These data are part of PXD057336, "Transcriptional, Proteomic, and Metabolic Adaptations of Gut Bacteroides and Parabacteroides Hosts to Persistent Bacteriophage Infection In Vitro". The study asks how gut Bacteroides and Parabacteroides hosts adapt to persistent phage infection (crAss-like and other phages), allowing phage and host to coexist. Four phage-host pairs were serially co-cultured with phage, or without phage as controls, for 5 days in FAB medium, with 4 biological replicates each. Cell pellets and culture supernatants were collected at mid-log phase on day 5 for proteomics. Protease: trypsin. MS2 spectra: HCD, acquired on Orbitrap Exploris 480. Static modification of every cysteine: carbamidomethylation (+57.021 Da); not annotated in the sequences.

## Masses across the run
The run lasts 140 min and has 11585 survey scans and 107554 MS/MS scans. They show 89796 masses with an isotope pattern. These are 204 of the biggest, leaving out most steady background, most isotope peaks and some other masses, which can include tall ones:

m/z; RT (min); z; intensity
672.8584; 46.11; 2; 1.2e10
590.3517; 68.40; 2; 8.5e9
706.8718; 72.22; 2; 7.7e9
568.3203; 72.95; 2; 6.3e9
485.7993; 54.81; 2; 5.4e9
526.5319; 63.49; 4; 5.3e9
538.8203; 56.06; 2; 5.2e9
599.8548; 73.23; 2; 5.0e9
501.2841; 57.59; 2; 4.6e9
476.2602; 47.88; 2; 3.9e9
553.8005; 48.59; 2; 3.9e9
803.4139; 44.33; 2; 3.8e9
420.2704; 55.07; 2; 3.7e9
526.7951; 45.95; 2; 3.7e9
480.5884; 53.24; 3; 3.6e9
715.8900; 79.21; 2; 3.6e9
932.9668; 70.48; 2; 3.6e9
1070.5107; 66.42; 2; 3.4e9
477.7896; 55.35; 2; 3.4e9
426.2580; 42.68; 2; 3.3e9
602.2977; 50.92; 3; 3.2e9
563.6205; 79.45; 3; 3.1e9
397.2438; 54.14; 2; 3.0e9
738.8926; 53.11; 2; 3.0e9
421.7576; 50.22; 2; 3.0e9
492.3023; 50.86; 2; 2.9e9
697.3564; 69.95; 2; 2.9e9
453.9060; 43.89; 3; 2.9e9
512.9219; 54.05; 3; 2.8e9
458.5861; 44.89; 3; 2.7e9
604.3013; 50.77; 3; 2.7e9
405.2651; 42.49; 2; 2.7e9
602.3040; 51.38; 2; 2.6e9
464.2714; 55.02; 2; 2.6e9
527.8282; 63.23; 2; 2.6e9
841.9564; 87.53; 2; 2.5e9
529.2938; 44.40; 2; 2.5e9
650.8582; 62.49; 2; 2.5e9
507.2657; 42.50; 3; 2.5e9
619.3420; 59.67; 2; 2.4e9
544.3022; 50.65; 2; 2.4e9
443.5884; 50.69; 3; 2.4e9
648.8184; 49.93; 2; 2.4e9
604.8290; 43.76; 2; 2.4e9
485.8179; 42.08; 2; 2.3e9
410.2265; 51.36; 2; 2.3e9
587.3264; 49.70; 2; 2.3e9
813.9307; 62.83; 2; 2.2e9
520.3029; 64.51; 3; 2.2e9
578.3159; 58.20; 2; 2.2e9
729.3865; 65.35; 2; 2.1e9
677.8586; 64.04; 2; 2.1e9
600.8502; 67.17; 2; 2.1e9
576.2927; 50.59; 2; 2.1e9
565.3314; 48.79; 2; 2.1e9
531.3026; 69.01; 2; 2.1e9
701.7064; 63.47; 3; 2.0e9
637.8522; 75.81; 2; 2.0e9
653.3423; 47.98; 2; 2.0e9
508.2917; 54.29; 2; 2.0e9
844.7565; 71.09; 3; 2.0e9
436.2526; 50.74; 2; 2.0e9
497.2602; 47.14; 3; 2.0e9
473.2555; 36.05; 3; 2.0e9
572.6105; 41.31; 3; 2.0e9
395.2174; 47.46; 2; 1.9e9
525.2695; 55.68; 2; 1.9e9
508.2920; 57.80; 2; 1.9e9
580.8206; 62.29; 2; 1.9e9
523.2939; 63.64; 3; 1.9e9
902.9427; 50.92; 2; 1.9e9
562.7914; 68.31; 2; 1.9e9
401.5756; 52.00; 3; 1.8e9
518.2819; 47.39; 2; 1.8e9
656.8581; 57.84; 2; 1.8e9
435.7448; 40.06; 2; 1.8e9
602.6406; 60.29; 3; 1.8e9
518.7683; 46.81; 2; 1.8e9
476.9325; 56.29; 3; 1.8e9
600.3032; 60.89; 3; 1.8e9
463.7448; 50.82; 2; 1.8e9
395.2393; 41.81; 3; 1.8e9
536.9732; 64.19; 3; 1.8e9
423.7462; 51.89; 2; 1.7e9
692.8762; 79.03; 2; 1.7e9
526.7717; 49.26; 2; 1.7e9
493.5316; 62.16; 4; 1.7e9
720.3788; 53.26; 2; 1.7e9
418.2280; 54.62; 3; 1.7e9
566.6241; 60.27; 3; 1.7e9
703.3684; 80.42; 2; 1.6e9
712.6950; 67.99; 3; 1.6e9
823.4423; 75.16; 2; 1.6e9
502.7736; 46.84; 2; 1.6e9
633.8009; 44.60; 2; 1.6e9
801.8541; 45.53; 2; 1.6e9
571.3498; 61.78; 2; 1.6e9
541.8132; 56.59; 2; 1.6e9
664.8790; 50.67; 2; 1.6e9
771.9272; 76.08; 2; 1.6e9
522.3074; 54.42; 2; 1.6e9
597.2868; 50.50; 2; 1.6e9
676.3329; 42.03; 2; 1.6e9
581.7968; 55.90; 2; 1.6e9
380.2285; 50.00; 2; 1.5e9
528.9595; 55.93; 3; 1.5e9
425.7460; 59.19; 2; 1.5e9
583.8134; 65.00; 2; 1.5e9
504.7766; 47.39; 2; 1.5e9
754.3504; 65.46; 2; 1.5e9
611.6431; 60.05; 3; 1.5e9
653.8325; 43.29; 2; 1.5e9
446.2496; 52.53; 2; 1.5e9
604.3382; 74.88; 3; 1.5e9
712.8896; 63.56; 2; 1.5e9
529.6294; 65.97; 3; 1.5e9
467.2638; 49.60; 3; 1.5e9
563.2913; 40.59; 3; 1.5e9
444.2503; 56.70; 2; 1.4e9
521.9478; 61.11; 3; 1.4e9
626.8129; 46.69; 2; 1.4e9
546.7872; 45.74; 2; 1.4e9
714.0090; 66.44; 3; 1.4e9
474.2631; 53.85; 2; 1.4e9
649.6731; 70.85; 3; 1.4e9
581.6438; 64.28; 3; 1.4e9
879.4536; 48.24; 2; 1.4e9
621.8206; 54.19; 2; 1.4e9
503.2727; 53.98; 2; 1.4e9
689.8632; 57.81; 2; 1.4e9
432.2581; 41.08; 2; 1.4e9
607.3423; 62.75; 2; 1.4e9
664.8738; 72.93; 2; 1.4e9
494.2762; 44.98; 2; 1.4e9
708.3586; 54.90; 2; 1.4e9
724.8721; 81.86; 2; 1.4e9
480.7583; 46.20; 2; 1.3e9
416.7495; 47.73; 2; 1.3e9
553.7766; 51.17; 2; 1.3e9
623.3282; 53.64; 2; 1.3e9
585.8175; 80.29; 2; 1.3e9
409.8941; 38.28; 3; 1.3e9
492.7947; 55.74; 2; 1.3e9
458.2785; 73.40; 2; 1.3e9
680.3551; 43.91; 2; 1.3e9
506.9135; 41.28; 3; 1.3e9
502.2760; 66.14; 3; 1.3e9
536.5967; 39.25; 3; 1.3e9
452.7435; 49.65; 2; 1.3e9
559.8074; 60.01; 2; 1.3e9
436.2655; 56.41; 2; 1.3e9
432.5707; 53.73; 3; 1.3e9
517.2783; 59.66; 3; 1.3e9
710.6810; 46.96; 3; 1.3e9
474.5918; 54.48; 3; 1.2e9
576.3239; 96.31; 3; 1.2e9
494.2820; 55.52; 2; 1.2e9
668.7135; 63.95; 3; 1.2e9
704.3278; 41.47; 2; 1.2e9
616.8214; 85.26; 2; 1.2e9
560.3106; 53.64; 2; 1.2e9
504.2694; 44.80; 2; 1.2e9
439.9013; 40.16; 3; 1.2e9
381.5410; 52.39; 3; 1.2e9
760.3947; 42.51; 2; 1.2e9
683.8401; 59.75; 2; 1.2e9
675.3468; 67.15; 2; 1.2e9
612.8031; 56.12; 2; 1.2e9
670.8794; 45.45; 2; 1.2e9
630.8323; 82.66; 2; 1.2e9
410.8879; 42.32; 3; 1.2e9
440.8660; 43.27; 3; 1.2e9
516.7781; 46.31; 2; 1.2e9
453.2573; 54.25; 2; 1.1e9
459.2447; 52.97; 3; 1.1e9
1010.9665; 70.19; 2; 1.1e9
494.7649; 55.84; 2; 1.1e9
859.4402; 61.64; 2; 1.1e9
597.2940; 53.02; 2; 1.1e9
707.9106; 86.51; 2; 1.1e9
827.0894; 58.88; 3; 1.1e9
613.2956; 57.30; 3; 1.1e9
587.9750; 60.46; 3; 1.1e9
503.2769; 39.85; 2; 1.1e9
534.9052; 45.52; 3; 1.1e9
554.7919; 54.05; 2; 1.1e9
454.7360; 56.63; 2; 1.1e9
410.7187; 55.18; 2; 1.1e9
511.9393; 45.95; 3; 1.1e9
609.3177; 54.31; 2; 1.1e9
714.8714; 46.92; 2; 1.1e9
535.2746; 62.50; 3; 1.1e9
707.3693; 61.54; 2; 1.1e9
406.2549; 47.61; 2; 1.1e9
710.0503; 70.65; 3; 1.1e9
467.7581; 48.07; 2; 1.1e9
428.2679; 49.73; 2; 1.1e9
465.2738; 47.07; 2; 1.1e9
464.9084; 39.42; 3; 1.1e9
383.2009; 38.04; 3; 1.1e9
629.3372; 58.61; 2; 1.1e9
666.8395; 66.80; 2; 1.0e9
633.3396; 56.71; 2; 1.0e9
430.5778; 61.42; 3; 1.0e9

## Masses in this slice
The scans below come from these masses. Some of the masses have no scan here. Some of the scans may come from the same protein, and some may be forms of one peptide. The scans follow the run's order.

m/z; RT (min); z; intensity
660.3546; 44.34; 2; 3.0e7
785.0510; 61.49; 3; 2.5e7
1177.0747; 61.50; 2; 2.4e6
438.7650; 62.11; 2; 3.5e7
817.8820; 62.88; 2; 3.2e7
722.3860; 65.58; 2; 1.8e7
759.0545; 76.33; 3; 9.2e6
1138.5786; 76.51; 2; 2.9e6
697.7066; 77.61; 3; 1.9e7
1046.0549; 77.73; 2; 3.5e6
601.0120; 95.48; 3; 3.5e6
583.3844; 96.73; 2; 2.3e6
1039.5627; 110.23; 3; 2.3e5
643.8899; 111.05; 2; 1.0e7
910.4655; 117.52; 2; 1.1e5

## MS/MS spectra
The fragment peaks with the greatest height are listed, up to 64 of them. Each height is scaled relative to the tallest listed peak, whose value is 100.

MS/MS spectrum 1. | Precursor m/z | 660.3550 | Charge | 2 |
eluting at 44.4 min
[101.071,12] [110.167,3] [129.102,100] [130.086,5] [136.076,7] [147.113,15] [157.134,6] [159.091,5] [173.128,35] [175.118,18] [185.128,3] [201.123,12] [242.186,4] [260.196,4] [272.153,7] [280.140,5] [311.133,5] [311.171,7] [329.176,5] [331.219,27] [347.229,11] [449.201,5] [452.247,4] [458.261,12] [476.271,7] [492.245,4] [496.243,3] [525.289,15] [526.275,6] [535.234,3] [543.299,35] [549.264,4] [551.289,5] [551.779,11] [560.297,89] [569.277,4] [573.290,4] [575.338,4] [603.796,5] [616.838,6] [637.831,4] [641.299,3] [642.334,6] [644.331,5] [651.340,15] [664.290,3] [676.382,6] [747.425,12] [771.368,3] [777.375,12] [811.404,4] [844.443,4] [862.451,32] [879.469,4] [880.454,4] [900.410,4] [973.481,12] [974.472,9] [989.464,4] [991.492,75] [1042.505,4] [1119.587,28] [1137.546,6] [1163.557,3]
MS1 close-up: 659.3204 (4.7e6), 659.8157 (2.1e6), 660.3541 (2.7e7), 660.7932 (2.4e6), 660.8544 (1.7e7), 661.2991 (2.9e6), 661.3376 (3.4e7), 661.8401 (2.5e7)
Best hit: SLKEDATVESLK
Posterior probability: 99%
Peak identities:
[101.071,12][unknown] [110.167,3][unknown] [129.102,100][y1-H2O+] [130.086,5][y1-NH3+] [136.076,7][unknown] [147.113,15][y1+] [157.134,6][unknown] [159.091,5][unknown] [173.128,35][a2+] [175.118,18][unknown] [185.128,3][unknown] [201.123,12][b2+] [242.186,4][y2-H2O+] [260.196,4][y2+] [272.153,7][unknown] [280.140,5][unknown] [311.133,5][unknown] [311.171,7][unknown] [329.176,5][unknown] [331.219,27][unknown] [347.229,11][y3+] [449.201,5][unknown] [452.247,4][unknown] [458.261,12][b4+] [476.271,7][y4+] [492.245,4][unknown] [496.243,3][unknown] [525.289,15][unknown] [526.275,6][unknown] [535.234,3][unknown] [543.299,35][unknown] [549.264,4][unknown] [551.289,5][y10-H2O++] [551.779,11][y10-NH3++] [560.297,89][y10++] [569.277,4][unknown] [573.290,4][b5+] [575.338,4][y5+] [603.796,5][unknown] [616.838,6][y11++] [637.831,4][unknown] [641.299,3][unknown] [642.334,6][unknown] [644.331,5][b6+] [651.340,15][unknown] [664.290,3][unknown] [676.382,6][y6+] [747.425,12][y7+] [771.368,3][unknown] [777.375,12][unknown] [811.404,4][unknown] [844.443,4][b8+] [862.451,32][y8+] [879.469,4][unknown] [880.454,4][unknown] [900.410,4][unknown] [973.481,12][b9+] [974.472,9][y9-NH3+] [989.464,4][unknown] [991.492,75][y9+] [1042.505,4][b10-H2O+] [1119.587,28][y10+] [1137.546,6][unknown] [1163.557,3][unknown]

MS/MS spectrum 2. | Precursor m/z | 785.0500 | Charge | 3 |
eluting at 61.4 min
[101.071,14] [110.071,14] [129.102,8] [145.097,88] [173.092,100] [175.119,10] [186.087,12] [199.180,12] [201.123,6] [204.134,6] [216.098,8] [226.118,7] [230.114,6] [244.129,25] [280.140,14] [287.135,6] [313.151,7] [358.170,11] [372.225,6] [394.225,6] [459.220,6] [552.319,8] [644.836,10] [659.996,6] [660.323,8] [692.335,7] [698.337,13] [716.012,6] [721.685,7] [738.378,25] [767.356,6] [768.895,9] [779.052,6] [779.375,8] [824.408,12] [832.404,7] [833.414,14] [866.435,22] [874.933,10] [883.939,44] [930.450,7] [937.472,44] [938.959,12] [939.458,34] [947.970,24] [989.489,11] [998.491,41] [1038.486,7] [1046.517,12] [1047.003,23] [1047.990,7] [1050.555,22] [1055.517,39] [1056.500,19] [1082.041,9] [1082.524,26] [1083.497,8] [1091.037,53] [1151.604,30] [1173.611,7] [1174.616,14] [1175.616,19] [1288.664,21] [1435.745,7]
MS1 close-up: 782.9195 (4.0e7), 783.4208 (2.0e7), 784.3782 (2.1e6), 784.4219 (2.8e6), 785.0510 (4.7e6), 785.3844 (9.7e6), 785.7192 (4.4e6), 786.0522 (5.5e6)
Best hit: TAANTQTETFHTIAQGETLYR
Posterior probability: 99%
Peak identities:
[101.071,14][immonium Q] [110.071,14][immonium H] [129.102,8][unknown] [145.097,88][a2+] [173.092,100][b2+] [175.119,10][y1+] [186.087,12][int AN] [199.180,12][unknown] [201.123,6][unknown] [204.134,6][unknown] [216.098,8][int NT] [226.118,7][b3-H2O+] [230.114,6][int TQ] [244.129,25][b3+] [280.140,14][unknown] [287.135,6][int ANT] [313.151,7][unknown] [358.170,11][b4+] [372.225,6][unknown] [394.225,6][unknown] [459.220,6][b5+] [552.319,8][y4+] [644.836,10][y11++] [659.996,6][unknown] [660.323,8][unknown] [692.335,7][unknown] [698.337,13][unknown] [716.012,6][unknown] [721.685,7][unknown] [738.378,25][y6+] [767.356,6][unknown] [768.895,9][y13++] [779.052,6][prec-H2O+++] [779.375,8][prec-NH3+++] [824.408,12][y14-H2O++] [832.404,7][unknown] [833.414,14][y14++] [866.435,22][y7+] [874.933,10][y15-H2O++] [883.939,44][y15++] [930.450,7][unknown] [937.472,44][y8+] [938.959,12][y16-H2O++] [939.458,34][y16-NH3++] [947.970,24][y16++] [989.489,11][y17-H2O++] [998.491,41][y17++] [1038.486,7][unknown] [1046.517,12][y18-H2O++] [1047.003,23][y18-NH3++] [1047.990,7][unknown] [1050.555,22][y9+] [1055.517,39][y18++] [1056.500,19][unknown] [1082.041,9][unknown] [1082.524,26][y19-NH3++] [1083.497,8][unknown] [1091.037,53][y19++] [1151.604,30][y10+] [1173.611,7][unknown] [1174.616,14][unknown] [1175.616,19][unknown] [1288.664,21][y11+] [1435.745,7][y12+]

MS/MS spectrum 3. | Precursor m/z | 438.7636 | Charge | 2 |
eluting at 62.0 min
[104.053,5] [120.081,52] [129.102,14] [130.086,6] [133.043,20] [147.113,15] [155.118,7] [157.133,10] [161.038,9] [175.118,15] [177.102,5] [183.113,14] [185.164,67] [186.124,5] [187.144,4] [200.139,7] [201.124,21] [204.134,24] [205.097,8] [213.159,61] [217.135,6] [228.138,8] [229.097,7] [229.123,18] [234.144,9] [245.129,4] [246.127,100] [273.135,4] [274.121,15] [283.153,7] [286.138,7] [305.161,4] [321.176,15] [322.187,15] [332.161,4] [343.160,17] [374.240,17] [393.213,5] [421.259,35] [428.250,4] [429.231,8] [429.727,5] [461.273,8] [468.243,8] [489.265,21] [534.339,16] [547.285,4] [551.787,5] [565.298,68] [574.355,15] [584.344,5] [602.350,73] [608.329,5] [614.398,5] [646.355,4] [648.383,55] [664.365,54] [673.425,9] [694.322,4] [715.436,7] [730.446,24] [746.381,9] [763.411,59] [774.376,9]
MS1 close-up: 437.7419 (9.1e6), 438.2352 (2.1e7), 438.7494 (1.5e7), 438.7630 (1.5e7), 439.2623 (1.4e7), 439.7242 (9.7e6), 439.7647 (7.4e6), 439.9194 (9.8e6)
Best hit: LVVPFSSK
Posterior probability: 99%
Peak identities:
[104.053,5][unknown] [120.081,52][immonium F] [129.102,14][y1-H2O+] [130.086,6][y1-NH3+] [133.043,20][unknown] [147.113,15][y1+] [155.118,7][unknown] [157.133,10][unknown] [161.038,9][unknown] [175.118,15][unknown] [177.102,5][unknown] [183.113,14][unknown] [185.164,67][a2+] [186.124,5][unknown] [187.144,4][unknown] [200.139,7][unknown] [201.124,21][unknown] [204.134,24][unknown] [205.097,8][unknown] [213.159,61][b2+] [217.135,6][unknown] [228.138,8][unknown] [229.097,7][unknown] [229.123,18][unknown] [234.144,9][y2+] [245.129,4][unknown] [246.127,100][unknown] [273.135,4][unknown] [274.121,15][unknown] [283.153,7][y5++] [286.138,7][unknown] [305.161,4][unknown] [321.176,15][y3+] [322.187,15][unknown] [332.161,4][int PFS] [343.160,17][unknown] [374.240,17][unknown] [393.213,5][unknown] [421.259,35][unknown] [428.250,4][unknown] [429.231,8][unknown] [429.727,5][unknown] [461.273,8][unknown] [468.243,8][y4+] [489.265,21][unknown] [534.339,16][unknown] [547.285,4][y5-H2O+] [551.787,5][unknown] [565.298,68][y5+] [574.355,15][unknown] [584.344,5][unknown] [602.350,73][unknown] [608.329,5][unknown] [614.398,5][unknown] [646.355,4][y6-H2O+] [648.383,55][unknown] [664.365,54][y6+] [673.425,9][unknown] [694.322,4][unknown] [715.436,7][unknown] [730.446,24][unknown] [746.381,9][unknown] [763.411,59][unknown] [774.376,9][unknown]
Further peaks fit a co-eluting peptide: FGVINISK, charge 2, m/z 439.26; its peaks: 205.097 b2+, 461.273 y4+, 574.355 y5+, 673.425 y6+, 730.446 y7+

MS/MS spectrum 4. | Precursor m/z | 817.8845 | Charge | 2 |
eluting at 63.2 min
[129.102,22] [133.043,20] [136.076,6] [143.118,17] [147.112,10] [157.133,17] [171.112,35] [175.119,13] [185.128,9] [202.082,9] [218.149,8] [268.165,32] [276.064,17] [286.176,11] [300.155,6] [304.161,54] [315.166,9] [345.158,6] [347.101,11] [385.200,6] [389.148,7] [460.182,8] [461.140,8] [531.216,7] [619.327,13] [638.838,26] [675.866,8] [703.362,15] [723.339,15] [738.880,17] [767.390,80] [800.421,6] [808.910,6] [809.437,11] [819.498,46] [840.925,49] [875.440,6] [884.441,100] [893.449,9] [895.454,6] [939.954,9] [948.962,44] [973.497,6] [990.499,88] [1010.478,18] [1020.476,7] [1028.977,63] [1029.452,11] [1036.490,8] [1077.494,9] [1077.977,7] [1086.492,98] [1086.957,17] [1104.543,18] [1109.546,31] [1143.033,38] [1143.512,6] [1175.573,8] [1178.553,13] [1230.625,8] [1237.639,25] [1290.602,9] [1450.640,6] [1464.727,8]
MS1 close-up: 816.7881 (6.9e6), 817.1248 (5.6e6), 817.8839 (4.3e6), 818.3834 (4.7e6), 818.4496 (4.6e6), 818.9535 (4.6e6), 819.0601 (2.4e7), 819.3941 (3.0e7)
Best hit: AICDANPGLSAENFR
Posterior probability: 99%
Peak identities:
[129.102,22][unknown] [133.043,20][immonium C(cam)] [136.076,6][unknown] [143.118,17][unknown] [147.112,10][unknown] [157.133,17][a2+] [171.112,35][unknown] [175.119,13][y1+] [185.128,9][b2+] [202.082,9][unknown] [218.149,8][unknown] [268.165,32][unknown] [276.064,17][unknown] [286.176,11][unknown] [300.155,6][unknown] [304.161,54][unknown] [315.166,9][unknown] [345.158,6][b3+] [347.101,11][unknown] [385.200,6][unknown] [389.148,7][unknown] [460.182,8][b4+] [461.140,8][unknown] [531.216,7][b5+] [619.327,13][unknown] [638.838,26][unknown] [675.866,8][unknown] [703.362,15][unknown] [723.339,15][y6+] [738.880,17][unknown] [767.390,80][unknown] [800.421,6][unknown] [808.910,6][unknown] [809.437,11][unknown] [819.498,46][unknown] [840.925,49][unknown] [875.440,6][y8-H2O+] [884.441,100][unknown] [893.449,9][y8+] [895.454,6][unknown] [939.954,9][unknown] [948.962,44][unknown] [973.497,6][unknown] [990.499,88][y9+] [1010.478,18][unknown] [1020.476,7][unknown] [1028.977,63][unknown] [1029.452,11][unknown] [1036.490,8][unknown] [1077.494,9][unknown] [1077.977,7][unknown] [1086.492,98][unknown] [1086.957,17][unknown] [1104.543,18][y10+] [1109.546,31][unknown] [1143.033,38][unknown] [1143.512,6][unknown] [1175.573,8][y11+] [1178.553,13][unknown] [1230.625,8][unknown] [1237.639,25][unknown] [1290.602,9][y12+] [1450.640,6][y13+] [1464.727,8][unknown]
Further peaks fit a co-eluting peptide: ATLIKVDNAYESLAK, charge 2, m/z 818.45; its peaks: 147.112 y1+, 218.149 y2+, 286.176 b3+, 895.454 y8+, 1010.478 y9+, 1109.546 y10+, 1237.639 y11+

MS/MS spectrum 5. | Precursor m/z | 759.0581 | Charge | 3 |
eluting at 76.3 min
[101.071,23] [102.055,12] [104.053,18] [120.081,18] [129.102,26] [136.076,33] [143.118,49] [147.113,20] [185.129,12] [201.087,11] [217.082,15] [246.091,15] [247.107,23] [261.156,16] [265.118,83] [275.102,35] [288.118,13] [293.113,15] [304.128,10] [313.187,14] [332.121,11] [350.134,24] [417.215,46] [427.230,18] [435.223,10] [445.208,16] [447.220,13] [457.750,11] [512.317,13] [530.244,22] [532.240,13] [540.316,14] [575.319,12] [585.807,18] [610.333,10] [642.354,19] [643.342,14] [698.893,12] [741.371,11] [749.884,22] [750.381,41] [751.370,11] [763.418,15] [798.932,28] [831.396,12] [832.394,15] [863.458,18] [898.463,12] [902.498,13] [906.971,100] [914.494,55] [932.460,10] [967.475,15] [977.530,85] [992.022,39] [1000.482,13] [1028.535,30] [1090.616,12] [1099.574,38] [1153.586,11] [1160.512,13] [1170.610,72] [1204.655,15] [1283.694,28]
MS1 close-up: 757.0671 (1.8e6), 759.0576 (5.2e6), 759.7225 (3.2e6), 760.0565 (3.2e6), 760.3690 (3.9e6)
Best hit: EYGISEAELIAANPELKGENK
Posterior probability: 90%
Peak identities:
[101.071,23][unknown] [102.055,12][a1+] [104.053,18][unknown] [120.081,18][unknown] [129.102,26][y1-H2O+] [136.076,33][immonium Y] [143.118,49][unknown] [147.113,20][y1+] [185.129,12][int IA] [201.087,11][int EA] [217.082,15][int SE] [246.091,15][unknown] [247.107,23][unknown] [261.156,16][y2+] [265.118,83][a2+] [275.102,35][b2-H2O+] [288.118,13][int SEA] [293.113,15][b2+] [304.128,10][unknown] [313.187,14][unknown] [332.121,11][b3-H2O+] [350.134,24][b3+] [417.215,46][unknown] [427.230,18][unknown] [435.223,10][unknown] [445.208,16][b4-H2O+] [447.220,13][y4+] [457.750,11][y8++] [512.317,13][unknown] [530.244,22][unknown] [532.240,13][b5-H2O+] [540.316,14][unknown] [575.319,12][y5+] [585.807,18][y11++] [610.333,10][unknown] [642.354,19][y12++] [643.342,14][unknown] [698.893,12][y13++] [741.371,11][unknown] [749.884,22][unknown] [750.381,41][unknown] [751.370,11][unknown] [763.418,15][y14++] [798.932,28][y15++] [831.396,12][unknown] [832.394,15][unknown] [863.458,18][y16++] [898.463,12][y17-NH3++] [902.498,13][unknown] [906.971,100][y17++] [914.494,55][y8+] [932.460,10][unknown] [967.475,15][unknown] [977.530,85][unknown] [992.022,39][y19++] [1000.482,13][unknown] [1028.535,30][y9+] [1090.616,12][unknown] [1099.574,38][y10+] [1153.586,11][y11-NH3+] [1160.512,13][unknown] [1170.610,72][y11+] [1204.655,15][unknown] [1283.694,28][y12+]

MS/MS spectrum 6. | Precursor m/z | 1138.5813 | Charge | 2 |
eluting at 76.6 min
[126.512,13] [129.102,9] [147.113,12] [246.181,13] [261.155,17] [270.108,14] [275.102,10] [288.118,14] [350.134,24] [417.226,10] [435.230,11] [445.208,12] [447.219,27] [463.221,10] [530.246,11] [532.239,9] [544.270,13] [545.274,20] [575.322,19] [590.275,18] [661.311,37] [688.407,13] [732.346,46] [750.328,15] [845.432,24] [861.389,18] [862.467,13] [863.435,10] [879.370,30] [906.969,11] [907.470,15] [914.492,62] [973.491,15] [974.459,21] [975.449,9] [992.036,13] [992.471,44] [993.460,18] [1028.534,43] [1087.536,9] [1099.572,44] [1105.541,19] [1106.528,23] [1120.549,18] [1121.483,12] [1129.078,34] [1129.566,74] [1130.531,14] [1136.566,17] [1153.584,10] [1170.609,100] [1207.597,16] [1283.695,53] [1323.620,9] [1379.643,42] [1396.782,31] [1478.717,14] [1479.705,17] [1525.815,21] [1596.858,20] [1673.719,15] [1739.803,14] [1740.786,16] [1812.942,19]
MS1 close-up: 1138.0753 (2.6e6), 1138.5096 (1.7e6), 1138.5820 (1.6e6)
Best hit: EYGISEAELIAANPELKGENK as its M+1 isotope
Posterior probability: 99%
Peak identities:
[126.512,13][unknown] [129.102,9][y1-H2O+] [147.113,12][y1+] [246.181,13][unknown] [261.155,17][y2+] [270.108,14][int SEA-H2O] [275.102,10][b2-H2O+] [288.118,14][int SEA] [350.134,24][b3+] [417.226,10][unknown] [435.230,11][unknown] [445.208,12][b4-H2O+] [447.219,27][y4+] [463.221,10][b4+] [530.246,11][unknown] [532.239,9][b5-H2O+] [544.270,13][unknown] [545.274,20][unknown] [575.322,19][unknown] [590.275,18][unknown] [661.311,37][unknown] [688.407,13][unknown] [732.346,46][unknown] [750.328,15][b7+] [845.432,24][unknown] [861.389,18][unknown] [862.467,13][unknown] [863.435,10][unknown] [879.370,30][b8+] [906.969,11][y17++] [907.470,15][y17++ iso1] [914.492,62][y8+] [973.491,15][unknown] [974.459,21][unknown] [975.449,9][unknown] [992.036,13][unknown] [992.471,44][unknown] [993.460,18][unknown] [1028.534,43][y9+] [1087.536,9][b10-H2O+] [1099.572,44][y10+] [1105.541,19][b10+] [1106.528,23][unknown] [1120.549,18][unknown] [1121.483,12][unknown] [1129.078,34][prec-H2O++] [1129.566,74][prec-NH3++] [1130.531,14][unknown] [1136.566,17][unknown] [1153.584,10][y11-NH3+] [1170.609,100][y11+] [1207.597,16][unknown] [1283.695,53][y12+] [1323.620,9][unknown] [1379.643,42][unknown] [1396.782,31][y13+] [1478.717,14][unknown] [1479.705,17][unknown] [1525.815,21][y14+] [1596.858,20][y15+] [1673.719,15][unknown] [1739.803,14][unknown] [1740.786,16][unknown] [1812.942,19][y17+]

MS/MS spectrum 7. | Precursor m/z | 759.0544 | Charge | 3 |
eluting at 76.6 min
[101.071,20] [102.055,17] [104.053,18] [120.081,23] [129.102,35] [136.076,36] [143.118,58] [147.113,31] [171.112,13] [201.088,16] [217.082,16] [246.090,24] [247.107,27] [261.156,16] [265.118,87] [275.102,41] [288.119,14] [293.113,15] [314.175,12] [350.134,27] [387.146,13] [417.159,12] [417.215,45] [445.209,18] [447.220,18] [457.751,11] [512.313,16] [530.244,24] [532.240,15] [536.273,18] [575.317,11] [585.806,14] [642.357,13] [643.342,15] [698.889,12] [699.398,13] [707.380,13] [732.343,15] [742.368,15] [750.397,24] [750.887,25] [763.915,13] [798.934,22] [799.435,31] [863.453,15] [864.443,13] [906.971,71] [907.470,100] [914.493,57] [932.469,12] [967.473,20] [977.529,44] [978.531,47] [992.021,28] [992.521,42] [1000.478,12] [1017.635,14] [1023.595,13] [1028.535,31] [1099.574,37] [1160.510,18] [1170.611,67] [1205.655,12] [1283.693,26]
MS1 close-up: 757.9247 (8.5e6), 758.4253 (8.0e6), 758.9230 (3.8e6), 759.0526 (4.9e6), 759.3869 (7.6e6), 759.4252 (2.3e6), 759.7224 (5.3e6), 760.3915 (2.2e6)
Same precursor as scan 5 and at about the same time. The peaks in common include that scan's y11++, y12+, y12++, y13++, y15++, y16++, y17++ and y19++.
Best hit: EYGISEAELIAANPELKGENK
Posterior probability: 99%
Peak identities:
[101.071,20][unknown] [102.055,17][a1+] [104.053,18][unknown] [120.081,23][unknown] [129.102,35][y1-H2O+] [136.076,36][immonium Y] [143.118,58][int GI-CO] [147.113,31][y1+] [171.112,13][int GI] [201.088,16][int EA] [217.082,16][int SE] [246.090,24][unknown] [247.107,27][unknown] [261.156,16][y2+] [265.118,87][a2+] [275.102,41][b2-H2O+] [288.119,14][int SEA] [293.113,15][b2+] [314.175,12][unknown] [350.134,27][b3+] [387.146,13][unknown] [417.159,12][int SEAE] [417.215,45][unknown] [445.209,18][b4-H2O+] [447.220,18][y4+] [457.751,11][y8++] [512.313,16][unknown] [530.244,24][unknown] [532.240,15][b5-H2O+] [536.273,18][unknown] [575.317,11][y5+] [585.806,14][y11++] [642.357,13][y12++] [643.342,15][unknown] [698.889,12][y13++] [699.398,13][unknown] [707.380,13][unknown] [732.343,15][unknown] [742.368,15][unknown] [750.397,24][unknown] [750.887,25][unknown] [763.915,13][unknown] [798.934,22][y15++] [799.435,31][y7-H2O+] [863.453,15][y16++] [864.443,13][unknown] [906.971,71][y17++] [907.470,100][y17++ iso1] [914.493,57][y8+] [932.469,12][unknown] [967.473,20][unknown] [977.529,44][unknown] [978.531,47][unknown] [992.021,28][y19++] [992.521,42][y19++ iso1] [1000.478,12][unknown] [1017.635,14][unknown] [1023.595,13][unknown] [1028.535,31][y9+] [1099.574,37][y10+] [1160.510,18][unknown] [1170.611,67][y11+] [1205.655,12][unknown] [1283.693,26][y12+]

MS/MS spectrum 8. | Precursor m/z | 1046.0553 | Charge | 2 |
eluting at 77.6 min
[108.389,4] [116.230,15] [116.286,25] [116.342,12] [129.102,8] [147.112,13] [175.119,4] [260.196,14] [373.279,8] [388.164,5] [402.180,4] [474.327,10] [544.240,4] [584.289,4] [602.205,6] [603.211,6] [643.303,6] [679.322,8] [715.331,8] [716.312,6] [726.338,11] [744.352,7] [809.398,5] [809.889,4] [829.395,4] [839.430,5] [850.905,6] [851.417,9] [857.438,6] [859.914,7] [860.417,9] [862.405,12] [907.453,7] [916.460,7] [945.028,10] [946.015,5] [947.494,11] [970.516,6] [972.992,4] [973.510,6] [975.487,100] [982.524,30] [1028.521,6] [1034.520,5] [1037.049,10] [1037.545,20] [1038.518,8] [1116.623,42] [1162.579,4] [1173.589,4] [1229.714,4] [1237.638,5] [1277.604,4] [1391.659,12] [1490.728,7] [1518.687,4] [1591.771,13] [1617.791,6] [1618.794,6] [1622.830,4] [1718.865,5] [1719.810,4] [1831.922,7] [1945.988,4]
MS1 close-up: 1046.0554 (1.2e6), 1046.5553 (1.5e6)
Best hit: SDRENIFIPTSGSNVTLIK
Posterior probability: 75%
Other contenders: SDRENIFIPTSGSNVTLLK - 20%
Peak identities for the leading candidate:
[108.389,4][unknown] [116.230,15][unknown] [116.286,25][unknown] [116.342,12][unknown] [129.102,8][y1-H2O+] [147.112,13][y1+] [175.119,4][unknown] [260.196,14][y2+] [373.279,8][y3+] [388.164,5][unknown] [402.180,4][unknown] [474.327,10][y4+] [544.240,4][unknown] [584.289,4][unknown] [602.205,6][unknown] [603.211,6][unknown] [643.303,6][unknown] [679.322,8][unknown] [715.331,8][b6+] [716.312,6][unknown] [726.338,11][unknown] [744.352,7][unknown] [809.398,5][b15++] [809.889,4][unknown] [829.395,4][unknown] [839.430,5][unknown] [850.905,6][b16-H2O++] [851.417,9][b16-NH3++] [857.438,6][unknown] [859.914,7][b16++] [860.417,9][b16++ iso1] [862.405,12][b7+] [907.453,7][b17-H2O++] [916.460,7][b17++] [945.028,10][y17++] [946.015,5][unknown] [947.494,11][a8+] [970.516,6][unknown] [972.992,4][b18++] [973.510,6][unknown] [975.487,100][b8+] [982.524,30][unknown] [1028.521,6][unknown] [1034.520,5][unknown] [1037.049,10][prec-H2O++] [1037.545,20][prec-NH3++] [1038.518,8][unknown] [1116.623,42][y11+] [1162.579,4][unknown] [1173.589,4][b10+] [1229.714,4][y12+] [1237.638,5][unknown] [1277.604,4][unknown] [1391.659,12][unknown] [1490.728,7][unknown] [1518.687,4][unknown] [1591.771,13][unknown] [1617.791,6][b15+] [1618.794,6][b15+ iso1] [1622.830,4][unknown] [1718.865,5][unknown] [1719.810,4][unknown] [1831.922,7][b17+] [1945.988,4][unknown]

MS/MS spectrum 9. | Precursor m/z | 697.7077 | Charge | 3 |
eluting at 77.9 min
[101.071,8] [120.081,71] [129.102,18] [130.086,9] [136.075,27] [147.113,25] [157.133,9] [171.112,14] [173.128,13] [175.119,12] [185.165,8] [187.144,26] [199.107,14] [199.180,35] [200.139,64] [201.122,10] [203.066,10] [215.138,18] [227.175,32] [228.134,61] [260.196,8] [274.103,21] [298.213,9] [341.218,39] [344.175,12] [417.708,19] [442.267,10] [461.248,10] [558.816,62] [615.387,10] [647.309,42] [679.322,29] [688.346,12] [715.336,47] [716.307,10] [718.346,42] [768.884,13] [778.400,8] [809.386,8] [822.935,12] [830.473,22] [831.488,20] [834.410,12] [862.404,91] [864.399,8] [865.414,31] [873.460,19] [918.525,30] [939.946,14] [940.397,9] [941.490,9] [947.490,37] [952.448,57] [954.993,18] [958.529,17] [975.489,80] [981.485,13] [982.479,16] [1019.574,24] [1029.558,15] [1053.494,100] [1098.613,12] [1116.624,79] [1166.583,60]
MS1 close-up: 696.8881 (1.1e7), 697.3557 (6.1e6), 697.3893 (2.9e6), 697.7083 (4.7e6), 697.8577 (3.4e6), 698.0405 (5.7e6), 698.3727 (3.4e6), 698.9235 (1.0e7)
Best hit: SDRENIFIPTSGSNVTLIK
Posterior probability: 75%
Other contenders: SDRENIFIPTSGSNVTLLK - 20%
Peak identities for the leading candidate:
[101.071,8][unknown] [120.081,71][immonium F] [129.102,18][y1-H2O+] [130.086,9][y1-NH3+] [136.075,27][unknown] [147.113,25][y1+] [157.133,9][unknown] [171.112,14][unknown] [173.128,13][unknown] [175.119,12][unknown] [185.165,8][unknown] [187.144,26][y3++] [199.107,14][unknown] [199.180,35][unknown] [200.139,64][unknown] [201.122,10][unknown] [203.066,10][b2+] [215.138,18][unknown] [227.175,32][unknown] [228.134,61][unknown] [260.196,8][y2+] [274.103,21][unknown] [298.213,9][unknown] [341.218,39][unknown] [344.175,12][unknown] [417.708,19][unknown] [442.267,10][unknown] [461.248,10][unknown] [558.816,62][y11++] [615.387,10][unknown] [647.309,42][unknown] [679.322,29][unknown] [688.346,12][unknown] [715.336,47][b6+] [716.307,10][unknown] [718.346,42][unknown] [768.884,13][unknown] [778.400,8][unknown] [809.386,8][unknown] [822.935,12][unknown] [830.473,22][unknown] [831.488,20][y8+] [834.410,12][a7+] [862.404,91][b7+] [864.399,8][unknown] [865.414,31][unknown] [873.460,19][unknown] [918.525,30][y9+] [939.946,14][unknown] [940.397,9][unknown] [941.490,9][unknown] [947.490,37][a8+] [952.448,57][unknown] [954.993,18][unknown] [958.529,17][unknown] [975.489,80][b8+] [981.485,13][unknown] [982.479,16][unknown] [1019.574,24][y10+] [1029.558,15][unknown] [1053.494,100][unknown] [1098.613,12][y11-H2O+] [1116.624,79][y11+] [1166.583,60][unknown]
Further peaks fit a co-eluting peptide: NLLTSFAGESQAR, charge 2, m/z 697.36; its peaks: 175.119 y1+, 228.134 b2+, 341.218 b3+, 442.267 b4+, 461.248 y4+, 647.309 y6+, 718.346 y7+, 865.414 y8+, 952.448 y9+, 1053.494 y10+, 1166.583 y11+

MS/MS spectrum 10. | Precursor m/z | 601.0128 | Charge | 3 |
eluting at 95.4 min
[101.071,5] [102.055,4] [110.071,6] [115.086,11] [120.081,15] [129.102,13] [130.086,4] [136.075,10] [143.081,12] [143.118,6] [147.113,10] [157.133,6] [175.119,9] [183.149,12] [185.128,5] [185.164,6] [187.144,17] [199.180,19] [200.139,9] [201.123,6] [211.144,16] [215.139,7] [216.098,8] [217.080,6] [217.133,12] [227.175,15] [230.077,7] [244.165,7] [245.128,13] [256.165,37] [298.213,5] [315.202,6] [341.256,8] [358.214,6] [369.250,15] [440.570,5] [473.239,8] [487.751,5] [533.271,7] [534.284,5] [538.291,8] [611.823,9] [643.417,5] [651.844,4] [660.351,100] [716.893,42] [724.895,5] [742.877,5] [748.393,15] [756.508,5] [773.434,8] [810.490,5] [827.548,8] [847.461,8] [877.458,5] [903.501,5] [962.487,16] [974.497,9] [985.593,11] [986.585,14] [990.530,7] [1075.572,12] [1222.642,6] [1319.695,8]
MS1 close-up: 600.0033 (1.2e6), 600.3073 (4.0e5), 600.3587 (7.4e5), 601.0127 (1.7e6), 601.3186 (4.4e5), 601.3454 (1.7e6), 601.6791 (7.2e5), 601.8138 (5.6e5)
Best hit: AALILPFLDVSKSEAAR
Posterior probability: 99%
Peak identities:
[101.071,5][unknown] [102.055,4][immonium E] [110.071,6][unknown] [115.086,11][a2+] [120.081,15][immonium F] [129.102,13][unknown] [130.086,4][unknown] [136.075,10][unknown] [143.081,12][b2+] [143.118,6][unknown] [147.113,10][unknown] [157.133,6][int AL-CO] [175.119,9][y1+] [183.149,12][int LP-CO] [185.128,5][int AL] [185.164,6][unknown] [187.144,17][unknown] [199.180,19][int LI-CO] [200.139,9][unknown] [201.123,6][unknown] [211.144,16][int LP] [215.139,7][unknown] [216.098,8][unknown] [217.080,6][int SE] [217.133,12][int PF-CO] [227.175,15][int LI] [230.077,7][unknown] [244.165,7][unknown] [245.128,13][int PF] [256.165,37][b3+] [298.213,5][int ALI] [315.202,6][int VSK] [341.256,8][a4+] [358.214,6][int LPF] [369.250,15][b4+] [440.570,5][unknown] [473.239,8][y9-NH3++] [487.751,5][unknown] [533.271,7][y5+] [534.284,5][unknown] [538.291,8][y10++] [611.823,9][y11++] [643.417,5][unknown] [651.844,4][unknown] [660.351,100][y12++] [716.893,42][y13++] [724.895,5][unknown] [742.877,5][unknown] [748.393,15][y7+] [756.508,5][unknown] [773.434,8][y14++] [810.490,5][unknown] [827.548,8][unknown] [847.461,8][y8+] [877.458,5][unknown] [903.501,5][unknown] [962.487,16][y9+] [974.497,9][unknown] [985.593,11][unknown] [986.585,14][unknown] [990.530,7][unknown] [1075.572,12][y10+] [1222.642,6][y11+] [1319.695,8][y12+]

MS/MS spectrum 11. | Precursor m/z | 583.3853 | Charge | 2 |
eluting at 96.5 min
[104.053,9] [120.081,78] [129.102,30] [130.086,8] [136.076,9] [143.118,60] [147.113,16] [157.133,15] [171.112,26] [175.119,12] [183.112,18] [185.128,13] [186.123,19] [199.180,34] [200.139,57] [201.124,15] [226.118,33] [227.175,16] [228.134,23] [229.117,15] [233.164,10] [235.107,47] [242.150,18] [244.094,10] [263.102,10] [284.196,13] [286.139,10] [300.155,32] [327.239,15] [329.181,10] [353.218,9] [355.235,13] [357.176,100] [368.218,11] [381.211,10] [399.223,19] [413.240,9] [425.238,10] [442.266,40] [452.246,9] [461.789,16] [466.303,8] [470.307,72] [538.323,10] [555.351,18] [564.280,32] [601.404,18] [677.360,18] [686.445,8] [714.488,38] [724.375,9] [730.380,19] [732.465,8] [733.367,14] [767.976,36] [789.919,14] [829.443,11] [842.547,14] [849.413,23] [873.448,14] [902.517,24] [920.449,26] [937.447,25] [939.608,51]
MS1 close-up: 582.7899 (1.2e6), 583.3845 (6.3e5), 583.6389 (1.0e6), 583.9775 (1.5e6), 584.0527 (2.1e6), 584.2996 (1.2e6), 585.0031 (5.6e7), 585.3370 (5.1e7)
Best hit: ILPQLTLLVR
Posterior probability: 99%
Peak identities:
[104.053,9][unknown] [120.081,78][unknown] [129.102,30][unknown] [130.086,8][unknown] [136.076,9][unknown] [143.118,60][unknown] [147.113,16][unknown] [157.133,15][unknown] [171.112,26][unknown] [175.119,12][y1+] [183.112,18][unknown] [185.128,13][unknown] [186.123,19][unknown] [199.180,34][a2+] [200.139,57][unknown] [201.124,15][unknown] [226.118,33][unknown] [227.175,16][b2+] [228.134,23][unknown] [229.117,15][unknown] [233.164,10][unknown] [235.107,47][unknown] [242.150,18][unknown] [244.094,10][unknown] [263.102,10][unknown] [284.196,13][unknown] [286.139,10][unknown] [300.155,32][unknown] [327.239,15][unknown] [329.181,10][unknown] [353.218,9][unknown] [355.235,13][unknown] [357.176,100][unknown] [368.218,11][unknown] [381.211,10][unknown] [399.223,19][unknown] [413.240,9][unknown] [425.238,10][unknown] [442.266,40][unknown] [452.246,9][unknown] [461.789,16][y8-NH3++] [466.303,8][unknown] [470.307,72][y8++] [538.323,10][unknown] [555.351,18][unknown] [564.280,32][unknown] [601.404,18][y5+] [677.360,18][unknown] [686.445,8][unknown] [714.488,38][y6+] [724.375,9][unknown] [730.380,19][unknown] [732.465,8][unknown] [733.367,14][unknown] [767.976,36][unknown] [789.919,14][unknown] [829.443,11][unknown] [842.547,14][y7+] [849.413,23][unknown] [873.448,14][unknown] [902.517,24][unknown] [920.449,26][unknown] [937.447,25][unknown] [939.608,51][y8+]
Further peaks fit a co-eluting peptide: IKVEEMVAGDIGCTVK, charge 3, m/z 583.64; its peaks: 147.113 y1+, 564.280 y5+, 730.380 b6+, 849.413 y8+, 920.449 y9+

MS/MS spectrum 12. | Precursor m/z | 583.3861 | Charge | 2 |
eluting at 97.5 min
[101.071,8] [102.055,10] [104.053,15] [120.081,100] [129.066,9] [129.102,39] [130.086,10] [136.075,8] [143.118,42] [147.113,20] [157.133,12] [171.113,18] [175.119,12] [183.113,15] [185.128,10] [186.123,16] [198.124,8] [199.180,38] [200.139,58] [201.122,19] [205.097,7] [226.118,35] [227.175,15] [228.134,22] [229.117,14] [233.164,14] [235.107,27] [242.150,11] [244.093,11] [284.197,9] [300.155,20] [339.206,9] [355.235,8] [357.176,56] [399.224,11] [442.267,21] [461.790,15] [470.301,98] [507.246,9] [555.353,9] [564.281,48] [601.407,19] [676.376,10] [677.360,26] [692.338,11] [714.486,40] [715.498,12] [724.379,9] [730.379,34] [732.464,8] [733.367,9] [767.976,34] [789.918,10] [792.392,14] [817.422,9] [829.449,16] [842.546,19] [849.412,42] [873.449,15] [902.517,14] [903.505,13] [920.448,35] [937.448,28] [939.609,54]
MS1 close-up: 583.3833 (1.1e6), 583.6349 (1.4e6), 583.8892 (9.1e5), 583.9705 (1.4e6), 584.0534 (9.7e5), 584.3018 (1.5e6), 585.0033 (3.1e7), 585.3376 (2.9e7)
The same precursor as scan 11. Recurring here: scan 11's b2+, y1+, y5+, y6+, y7+, y8+ and y8++.
Best hit: ILPQLTLLVR
Posterior probability: 99%
Peak identities:
[101.071,8][immonium Q] [102.055,10][unknown] [104.053,15][unknown] [120.081,100][unknown] [129.066,9][unknown] [129.102,39][unknown] [130.086,10][unknown] [136.075,8][unknown] [143.118,42][unknown] [147.113,20][unknown] [157.133,12][unknown] [171.113,18][unknown] [175.119,12][y1+] [183.113,15][unknown] [185.128,10][unknown] [186.123,16][unknown] [198.124,8][unknown] [199.180,38][a2+] [200.139,58][unknown] [201.122,19][unknown] [205.097,7][unknown] [226.118,35][unknown] [227.175,15][b2+] [228.134,22][unknown] [229.117,14][unknown] [233.164,14][unknown] [235.107,27][unknown] [242.150,11][unknown] [244.093,11][unknown] [284.197,9][unknown] [300.155,20][unknown] [339.206,9][unknown] [355.235,8][unknown] [357.176,56][unknown] [399.224,11][unknown] [442.267,21][unknown] [461.790,15][y8-NH3++] [470.301,98][y8++] [507.246,9][unknown] [555.353,9][unknown] [564.281,48][unknown] [601.407,19][y5+] [676.376,10][unknown] [677.360,26][unknown] [692.338,11][unknown] [714.486,40][y6+] [715.498,12][unknown] [724.379,9][unknown] [730.379,34][unknown] [732.464,8][unknown] [733.367,9][unknown] [767.976,34][unknown] [789.918,10][unknown] [792.392,14][unknown] [817.422,9][unknown] [829.449,16][unknown] [842.546,19][y7+] [849.412,42][unknown] [873.449,15][unknown] [902.517,14][unknown] [903.505,13][unknown] [920.448,35][unknown] [937.448,28][unknown] [939.609,54][y8+]
Further peaks fit a co-eluting peptide: IKVEEMVAGDIGCTVK, charge 3, m/z 583.63; its peaks: 147.113 y1+, 564.281 y5+, 730.379 b6+, 792.392 y7+, 829.449 b7+, 849.412 y8+, 920.448 y9+

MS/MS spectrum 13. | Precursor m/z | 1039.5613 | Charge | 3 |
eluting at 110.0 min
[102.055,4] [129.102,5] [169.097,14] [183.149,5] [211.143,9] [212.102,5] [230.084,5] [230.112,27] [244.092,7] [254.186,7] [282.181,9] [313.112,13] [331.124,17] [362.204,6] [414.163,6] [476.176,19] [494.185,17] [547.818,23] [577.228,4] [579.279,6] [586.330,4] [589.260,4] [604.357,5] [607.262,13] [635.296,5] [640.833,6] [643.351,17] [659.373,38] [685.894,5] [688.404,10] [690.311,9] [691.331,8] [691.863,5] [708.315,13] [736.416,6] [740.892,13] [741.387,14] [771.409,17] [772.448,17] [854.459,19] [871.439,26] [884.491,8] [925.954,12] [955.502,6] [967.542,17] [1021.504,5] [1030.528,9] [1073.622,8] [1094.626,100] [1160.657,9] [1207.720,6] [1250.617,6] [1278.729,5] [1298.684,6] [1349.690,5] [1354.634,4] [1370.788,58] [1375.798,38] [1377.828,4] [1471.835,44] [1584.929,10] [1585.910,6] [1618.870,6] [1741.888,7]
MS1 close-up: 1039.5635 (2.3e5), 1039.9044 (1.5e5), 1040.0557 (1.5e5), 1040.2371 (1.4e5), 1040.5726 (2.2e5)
Best hit: IPSVSEAGIITTETVNEPAIPLIQGPVQSR
Posterior probability: 90%
Peak identities:
[102.055,4][immonium E] [129.102,5][unknown] [169.097,14][unknown] [183.149,5][a2+] [211.143,9][b2+] [212.102,5][unknown] [230.084,5][unknown] [230.112,27][unknown] [244.092,7][unknown] [254.186,7][unknown] [282.181,9][int PAI] [313.112,13][unknown] [331.124,17][unknown] [362.204,6][unknown] [414.163,6][unknown] [476.176,19][unknown] [494.185,17][unknown] [547.818,23][y10++] [577.228,4][unknown] [579.279,6][unknown] [586.330,4][y5+] [589.260,4][unknown] [604.357,5][y11++] [607.262,13][unknown] [635.296,5][unknown] [640.833,6][unknown] [643.351,17][y6+] [659.373,38][unknown] [685.894,5][unknown] [688.404,10][y13++] [690.311,9][unknown] [691.331,8][unknown] [691.863,5][unknown] [708.315,13][unknown] [736.416,6][unknown] [740.892,13][unknown] [741.387,14][unknown] [771.409,17][y7+] [772.448,17][unknown] [854.459,19][b9+] [871.439,26][unknown] [884.491,8][y8+] [925.954,12][unknown] [955.502,6][unknown] [967.542,17][b10+] [1021.504,5][unknown] [1030.528,9][unknown] [1073.622,8][unknown] [1094.626,100][y10+] [1160.657,9][unknown] [1207.720,6][y11+] [1250.617,6][unknown] [1278.729,5][unknown] [1298.684,6][b13+] [1349.690,5][unknown] [1354.634,4][unknown] [1370.788,58][unknown] [1375.798,38][y13+] [1377.828,4][unknown] [1471.835,44][unknown] [1584.929,10][unknown] [1585.910,6][unknown] [1618.870,6][y15+] [1741.888,7][b17+]
Further peaks fit a co-eluting peptide: DNTYITPLSTSILPSITNK, charge 2, m/z 1039.56; its peaks: 331.124 b3+, 362.204 y3+, 494.185 b4+, 659.373 y6+, 708.315 b6+, 1073.622 y10+, 1370.788 y13+, 1471.835 y14+

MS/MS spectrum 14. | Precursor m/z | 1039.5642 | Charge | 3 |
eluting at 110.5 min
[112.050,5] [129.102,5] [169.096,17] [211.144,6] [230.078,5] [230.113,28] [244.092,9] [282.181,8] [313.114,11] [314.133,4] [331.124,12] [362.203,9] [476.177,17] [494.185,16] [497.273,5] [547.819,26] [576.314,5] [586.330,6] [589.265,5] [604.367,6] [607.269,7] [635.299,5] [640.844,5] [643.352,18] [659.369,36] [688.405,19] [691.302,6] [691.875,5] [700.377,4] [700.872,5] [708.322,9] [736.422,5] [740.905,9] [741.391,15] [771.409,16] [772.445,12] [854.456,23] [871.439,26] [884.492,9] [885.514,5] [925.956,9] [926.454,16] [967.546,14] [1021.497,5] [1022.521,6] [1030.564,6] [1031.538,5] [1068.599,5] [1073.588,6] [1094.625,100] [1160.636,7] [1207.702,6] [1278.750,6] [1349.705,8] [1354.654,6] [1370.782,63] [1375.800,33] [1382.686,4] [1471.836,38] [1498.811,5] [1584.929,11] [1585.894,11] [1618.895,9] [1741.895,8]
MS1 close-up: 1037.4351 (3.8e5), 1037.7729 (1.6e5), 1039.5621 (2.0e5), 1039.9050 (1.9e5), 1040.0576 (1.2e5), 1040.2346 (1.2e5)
Same precursor as scan 13. Recurring here: scan 13's y8+, y10+, y10++, y11+, y11++, y13+, y13++ and y15+.
Best hit: IPSVSEAGIITTETVNEPAIPLIQGPVQSR
Posterior probability: 90%
Peak identities:
[112.050,5][unknown] [129.102,5][unknown] [169.096,17][unknown] [211.144,6][b2+] [230.078,5][unknown] [230.113,28][unknown] [244.092,9][unknown] [282.181,8][int PAI] [313.114,11][unknown] [314.133,4][unknown] [331.124,12][unknown] [362.203,9][unknown] [476.177,17][unknown] [494.185,16][unknown] [497.273,5][unknown] [547.819,26][y10++] [576.314,5][unknown] [586.330,6][y5+] [589.265,5][unknown] [604.367,6][y11++] [607.269,7][unknown] [635.299,5][unknown] [640.844,5][unknown] [643.352,18][y6+] [659.369,36][unknown] [688.405,19][y13++] [691.302,6][unknown] [691.875,5][unknown] [700.377,4][unknown] [700.872,5][unknown] [708.322,9][unknown] [736.422,5][unknown] [740.905,9][unknown] [741.391,15][unknown] [771.409,16][y7+] [772.445,12][unknown] [854.456,23][b9+] [871.439,26][unknown] [884.492,9][y8+] [885.514,5][unknown] [925.956,9][unknown] [926.454,16][unknown] [967.546,14][b10+] [1021.497,5][unknown] [1022.521,6][unknown] [1030.564,6][unknown] [1031.538,5][unknown] [1068.599,5][b11+] [1073.588,6][unknown] [1094.625,100][y10+] [1160.636,7][unknown] [1207.702,6][y11+] [1278.750,6][y12+] [1349.705,8][unknown] [1354.654,6][unknown] [1370.782,63][unknown] [1375.800,33][y13+] [1382.686,4][unknown] [1471.836,38][unknown] [1498.811,5][b15+] [1584.929,11][unknown] [1585.894,11][unknown] [1618.895,9][y15+] [1741.895,8][b17+]
Further peaks fit a co-eluting peptide: DNTYITPLSTSILPSITNK, charge 2, m/z 1039.56; its peaks: 230.078 b2+, 331.124 b3+, 362.203 y3+, 494.185 b4+, 607.269 b5+, 659.369 y6+, 708.322 b6+, 1370.782 y13+, 1471.836 y14+, 1584.929 y15+

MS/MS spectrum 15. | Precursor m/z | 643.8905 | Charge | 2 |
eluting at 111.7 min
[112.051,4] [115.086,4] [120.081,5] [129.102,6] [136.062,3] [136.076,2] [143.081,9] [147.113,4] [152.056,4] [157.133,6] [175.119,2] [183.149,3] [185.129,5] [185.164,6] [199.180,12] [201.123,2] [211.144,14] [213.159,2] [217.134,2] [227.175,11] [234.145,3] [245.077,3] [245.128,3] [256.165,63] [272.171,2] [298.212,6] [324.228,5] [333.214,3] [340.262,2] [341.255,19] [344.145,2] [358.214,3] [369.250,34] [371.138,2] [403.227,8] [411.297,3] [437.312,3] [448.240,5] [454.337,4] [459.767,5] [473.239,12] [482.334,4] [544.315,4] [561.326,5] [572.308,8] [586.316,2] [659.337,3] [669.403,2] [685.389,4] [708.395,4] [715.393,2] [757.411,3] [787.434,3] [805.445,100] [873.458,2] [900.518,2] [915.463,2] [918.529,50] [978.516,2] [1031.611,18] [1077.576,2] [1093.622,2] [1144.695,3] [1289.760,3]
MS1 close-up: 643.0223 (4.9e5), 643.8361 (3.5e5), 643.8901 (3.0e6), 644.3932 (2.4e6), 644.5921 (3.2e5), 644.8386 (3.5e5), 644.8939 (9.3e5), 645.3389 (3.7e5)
Relative to scan 10, this peptide measures about 514.25 Da lighter. Recurring here: scan 10's b2+, b3+ and b4+. Shifted by that mass: scan 10's y7+ to 234.145 (y2+ here), y8+ to 333.214 (y3+ here), y9+ to 448.240 (y4+ here), y10+ to 561.326 (y5+ here), y11+ to 708.395 (y6+ here).
Best hit: AALILPFLDVSK
Posterior probability: 99%
Peak identities:
[112.051,4][unknown] [115.086,4][a2+] [120.081,5][immonium F] [129.102,6][y1-H2O+] [136.062,3][unknown] [136.076,2][unknown] [143.081,9][b2+] [147.113,4][y1+] [152.056,4][unknown] [157.133,6][int AL-CO] [175.119,2][unknown] [183.149,3][int LP-CO] [185.129,5][int AL] [185.164,6][unknown] [199.180,12][int LI-CO] [201.123,2][unknown] [211.144,14][int LP] [213.159,2][unknown] [217.134,2][int PF-CO] [227.175,11][int LI] [234.145,3][y2+] [245.077,3][unknown] [245.128,3][int PF] [256.165,63][b3+] [272.171,2][unknown] [298.212,6][int ALI] [324.228,5][int ILP] [333.214,3][y3+] [340.262,2][int LIL] [341.255,19][a4+] [344.145,2][unknown] [358.214,3][int LPF] [369.250,34][b4+] [371.138,2][unknown] [403.227,8][y7++] [411.297,3][int ALIL] [437.312,3][int LILP] [448.240,5][y4+] [454.337,4][a5+] [459.767,5][y8++] [473.239,12][int PFLD] [482.334,4][b5+] [544.315,4][unknown] [561.326,5][y5+] [572.308,8][int PFLDV] [586.316,2][unknown] [659.337,3][int PFLDVS] [669.403,2][unknown] [685.389,4][unknown] [708.395,4][y6+] [715.393,2][unknown] [757.411,3][unknown] [787.434,3][y7-H2O+] [805.445,100][y7+] [873.458,2][unknown] [900.518,2][y8-H2O+] [915.463,2][unknown] [918.529,50][y8+] [978.516,2][unknown] [1031.611,18][y9+] [1077.576,2][unknown] [1093.622,2][unknown] [1144.695,3][y10+] [1289.760,3][unknown]

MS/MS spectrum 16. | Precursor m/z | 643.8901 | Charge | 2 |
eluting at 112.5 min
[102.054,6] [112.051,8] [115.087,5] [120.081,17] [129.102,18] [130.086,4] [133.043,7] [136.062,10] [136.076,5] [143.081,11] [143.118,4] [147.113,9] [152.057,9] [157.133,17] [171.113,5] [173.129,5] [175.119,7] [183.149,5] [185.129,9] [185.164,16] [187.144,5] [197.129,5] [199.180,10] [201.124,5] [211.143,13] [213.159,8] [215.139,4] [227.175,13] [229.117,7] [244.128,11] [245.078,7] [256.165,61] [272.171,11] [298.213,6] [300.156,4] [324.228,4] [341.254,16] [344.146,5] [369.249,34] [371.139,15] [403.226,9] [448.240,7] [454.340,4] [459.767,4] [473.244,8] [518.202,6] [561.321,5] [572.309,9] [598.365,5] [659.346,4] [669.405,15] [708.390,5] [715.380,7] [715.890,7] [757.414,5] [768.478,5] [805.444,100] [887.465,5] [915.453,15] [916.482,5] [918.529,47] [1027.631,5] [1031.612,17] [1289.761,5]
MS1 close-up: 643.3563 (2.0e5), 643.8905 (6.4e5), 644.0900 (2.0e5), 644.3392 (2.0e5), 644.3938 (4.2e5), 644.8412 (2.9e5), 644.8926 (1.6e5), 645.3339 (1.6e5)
Same precursor as scan 15. Recurring here: scan 15's y4+, y5+, y6+, y7+, y7++, y8+, y8++ and y9+.
Best hit: AALILPFLDVSK
Posterior probability: 99%
Peak identities:
[102.054,6][unknown] [112.051,8][unknown] [115.087,5][a2+] [120.081,17][immonium F] [129.102,18][y1-H2O+] [130.086,4][y1-NH3+] [133.043,7][unknown] [136.062,10][unknown] [136.076,5][unknown] [143.081,11][b2+] [143.118,4][unknown] [147.113,9][y1+] [152.057,9][unknown] [157.133,17][int AL-CO] [171.113,5][unknown] [173.129,5][unknown] [175.119,7][unknown] [183.149,5][int LP-CO] [185.129,9][int AL] [185.164,16][unknown] [187.144,5][unknown] [197.129,5][unknown] [199.180,10][int LI-CO] [201.124,5][int LD-CO] [211.143,13][int LP] [213.159,8][unknown] [215.139,4][unknown] [227.175,13][int LI] [229.117,7][int LD] [244.128,11][unknown] [245.078,7][unknown] [256.165,61][b3+] [272.171,11][unknown] [298.213,6][int ALI] [300.156,4][unknown] [324.228,4][int ILP] [341.254,16][a4+] [344.146,5][unknown] [369.249,34][b4+] [371.139,15][unknown] [403.226,9][y7++] [448.240,7][y4+] [454.340,4][unknown] [459.767,4][y8++] [473.244,8][unknown] [518.202,6][unknown] [561.321,5][y5+] [572.309,9][int PFLDV] [598.365,5][unknown] [659.346,4][unknown] [669.405,15][unknown] [708.390,5][y6+] [715.380,7][unknown] [715.890,7][unknown] [757.414,5][unknown] [768.478,5][unknown] [805.444,100][y7+] [887.465,5][unknown] [915.453,15][unknown] [916.482,5][unknown] [918.529,47][y8+] [1027.631,5][unknown] [1031.612,17][y9+] [1289.761,5][unknown]

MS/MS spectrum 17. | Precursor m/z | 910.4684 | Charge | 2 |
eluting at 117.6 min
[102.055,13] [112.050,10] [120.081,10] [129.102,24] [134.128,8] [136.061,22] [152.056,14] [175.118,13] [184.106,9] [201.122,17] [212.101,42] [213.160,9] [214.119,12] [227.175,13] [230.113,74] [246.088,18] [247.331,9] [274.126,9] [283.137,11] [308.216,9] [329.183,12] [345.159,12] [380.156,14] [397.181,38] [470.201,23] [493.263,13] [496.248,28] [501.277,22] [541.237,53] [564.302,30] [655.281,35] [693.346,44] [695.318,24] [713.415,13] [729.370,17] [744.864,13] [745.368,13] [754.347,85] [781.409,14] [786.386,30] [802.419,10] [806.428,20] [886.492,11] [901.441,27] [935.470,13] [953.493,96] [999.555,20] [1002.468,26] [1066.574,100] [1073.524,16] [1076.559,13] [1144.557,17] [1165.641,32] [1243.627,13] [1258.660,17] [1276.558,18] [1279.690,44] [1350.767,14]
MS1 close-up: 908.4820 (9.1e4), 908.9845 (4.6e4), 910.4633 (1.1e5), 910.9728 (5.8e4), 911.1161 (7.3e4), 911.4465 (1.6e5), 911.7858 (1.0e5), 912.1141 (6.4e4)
Best hit: (pyro)-QFPNANVIFIEASTGTK
Posterior probability: 99%
Peak identities:
[102.055,13][immonium E] [112.050,10][unknown] [120.081,10][immonium F] [129.102,24][y1-H2O+] [134.128,8][unknown] [136.061,22][unknown] [152.056,14][unknown] [175.118,13][unknown] [184.106,9][int PN-CO] [201.122,17][unknown] [212.101,42][int PN] [213.160,9][int VI] [214.119,12][int NV] [227.175,13][unknown] [230.113,74][unknown] [246.088,18][unknown] [247.331,9][unknown] [274.126,9][unknown] [283.137,11][int PNA] [308.216,9][unknown] [329.183,12][unknown] [345.159,12][unknown] [380.156,14][unknown] [397.181,38][int PNAN] [470.201,23][b4+] [493.263,13][y5+] [496.248,28][int PNANV] [501.277,22][unknown] [541.237,53][b5+] [564.302,30][y6+] [655.281,35][b6+] [693.346,44][y7+] [695.318,24][unknown] [713.415,13][unknown] [729.370,17][unknown] [744.864,13][unknown] [745.368,13][unknown] [754.347,85][b7+] [781.409,14][y15++] [786.386,30][unknown] [802.419,10][unknown] [806.428,20][y8+] [886.492,11][unknown] [901.441,27][unknown] [935.470,13][y9-H2O+] [953.493,96][y9+] [999.555,20][unknown] [1002.468,26][unknown] [1066.574,100][y10+] [1073.524,16][unknown] [1076.559,13][unknown] [1144.557,17][unknown] [1165.641,32][y11+] [1243.627,13][unknown] [1258.660,17][unknown] [1276.558,18][unknown] [1279.690,44][y12+] [1350.767,14][unknown]
Further peaks fit a co-eluting peptide: NMVTGAAQM(ox)DGAIIVVAATDGPMPQTR, charge 3, m/z 911.11; its peaks: 175.118 y1+, 246.088 b2+, 345.159 b3+, 501.277 y4+, 729.370 y6+, 786.386 y7+, 1002.468 y9+, 1276.558 b13+

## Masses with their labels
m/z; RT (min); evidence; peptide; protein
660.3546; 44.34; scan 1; SLKEDATVESLK; LysM peptidoglycan-binding domain-containing protein (A0A3E4I4A0)
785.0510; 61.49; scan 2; TAANTQTETFHTIAQGETLYR; LysM peptidoglycan-binding domain-containing protein (A0A3E4I4A0)
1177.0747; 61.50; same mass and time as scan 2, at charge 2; TAANTQTETFHTIAQGETLYR; LysM peptidoglycan-binding domain-containing protein (A0A3E4I4A0)
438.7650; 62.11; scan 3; LVVPFSSK; LysM peptidoglycan-binding domain-containing protein (A0A3E4I4A0)
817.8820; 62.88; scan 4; AICDANPGLSAENFR; LysM peptidoglycan-binding domain-containing protein (A0A3E4I4A0)
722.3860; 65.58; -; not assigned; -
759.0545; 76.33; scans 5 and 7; EYGISEAELIAANPELKGENK; LysM peptidoglycan-binding domain-containing protein (A0A3E4I4A0)
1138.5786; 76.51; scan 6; EYGISEAELIAANPELKGENK as its M+1 isotope; LysM peptidoglycan-binding domain-containing protein (A0A3E4I4A0)
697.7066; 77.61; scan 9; SDRENIFIPTSGSNVTLIK (I or L uncertain); LysM peptidoglycan-binding domain-containing protein (A0A3E4I4A0)
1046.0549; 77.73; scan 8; SDRENIFIPTSGSNVTLIK (I or L uncertain); LysM peptidoglycan-binding domain-containing protein (A0A3E4I4A0)
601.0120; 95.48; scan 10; AALILPFLDVSKSEAAR; LysM peptidoglycan-binding domain-containing protein (A0A3E4I4A0)
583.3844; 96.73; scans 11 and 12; ILPQLTLLVR; LysM peptidoglycan-binding domain-containing protein (A0A3E4I4A0)
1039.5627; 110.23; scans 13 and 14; IPSVSEAGIITTETVNEPAIPLIQGPVQSR; LysM peptidoglycan-binding domain-containing protein (A0A3E4I4A0)
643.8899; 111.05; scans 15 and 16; AALILPFLDVSK; LysM peptidoglycan-binding domain-containing protein (A0A3E4I4A0)
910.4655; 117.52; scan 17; (pyro)-QFPNANVIFIEASTGTK; LysM peptidoglycan-binding domain-containing protein (A0A3E4I4A0)

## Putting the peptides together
- Scans 1, 2, 3, 4, 5, 6, 7, 8, 9, 10, 11, 12, 13, 14, 15, 16 and 17: 11 peptides of LysM peptidoglycan-binding domain-containing protein (DWX27_09635, A0A3E4I4A0, Bacteroides intestinalis). These scans cover residues 76-96, 107-121, 128-157, 176-196, 243-259, 333-340, 371-387, 409-420 and 425-453 of its 592 residues.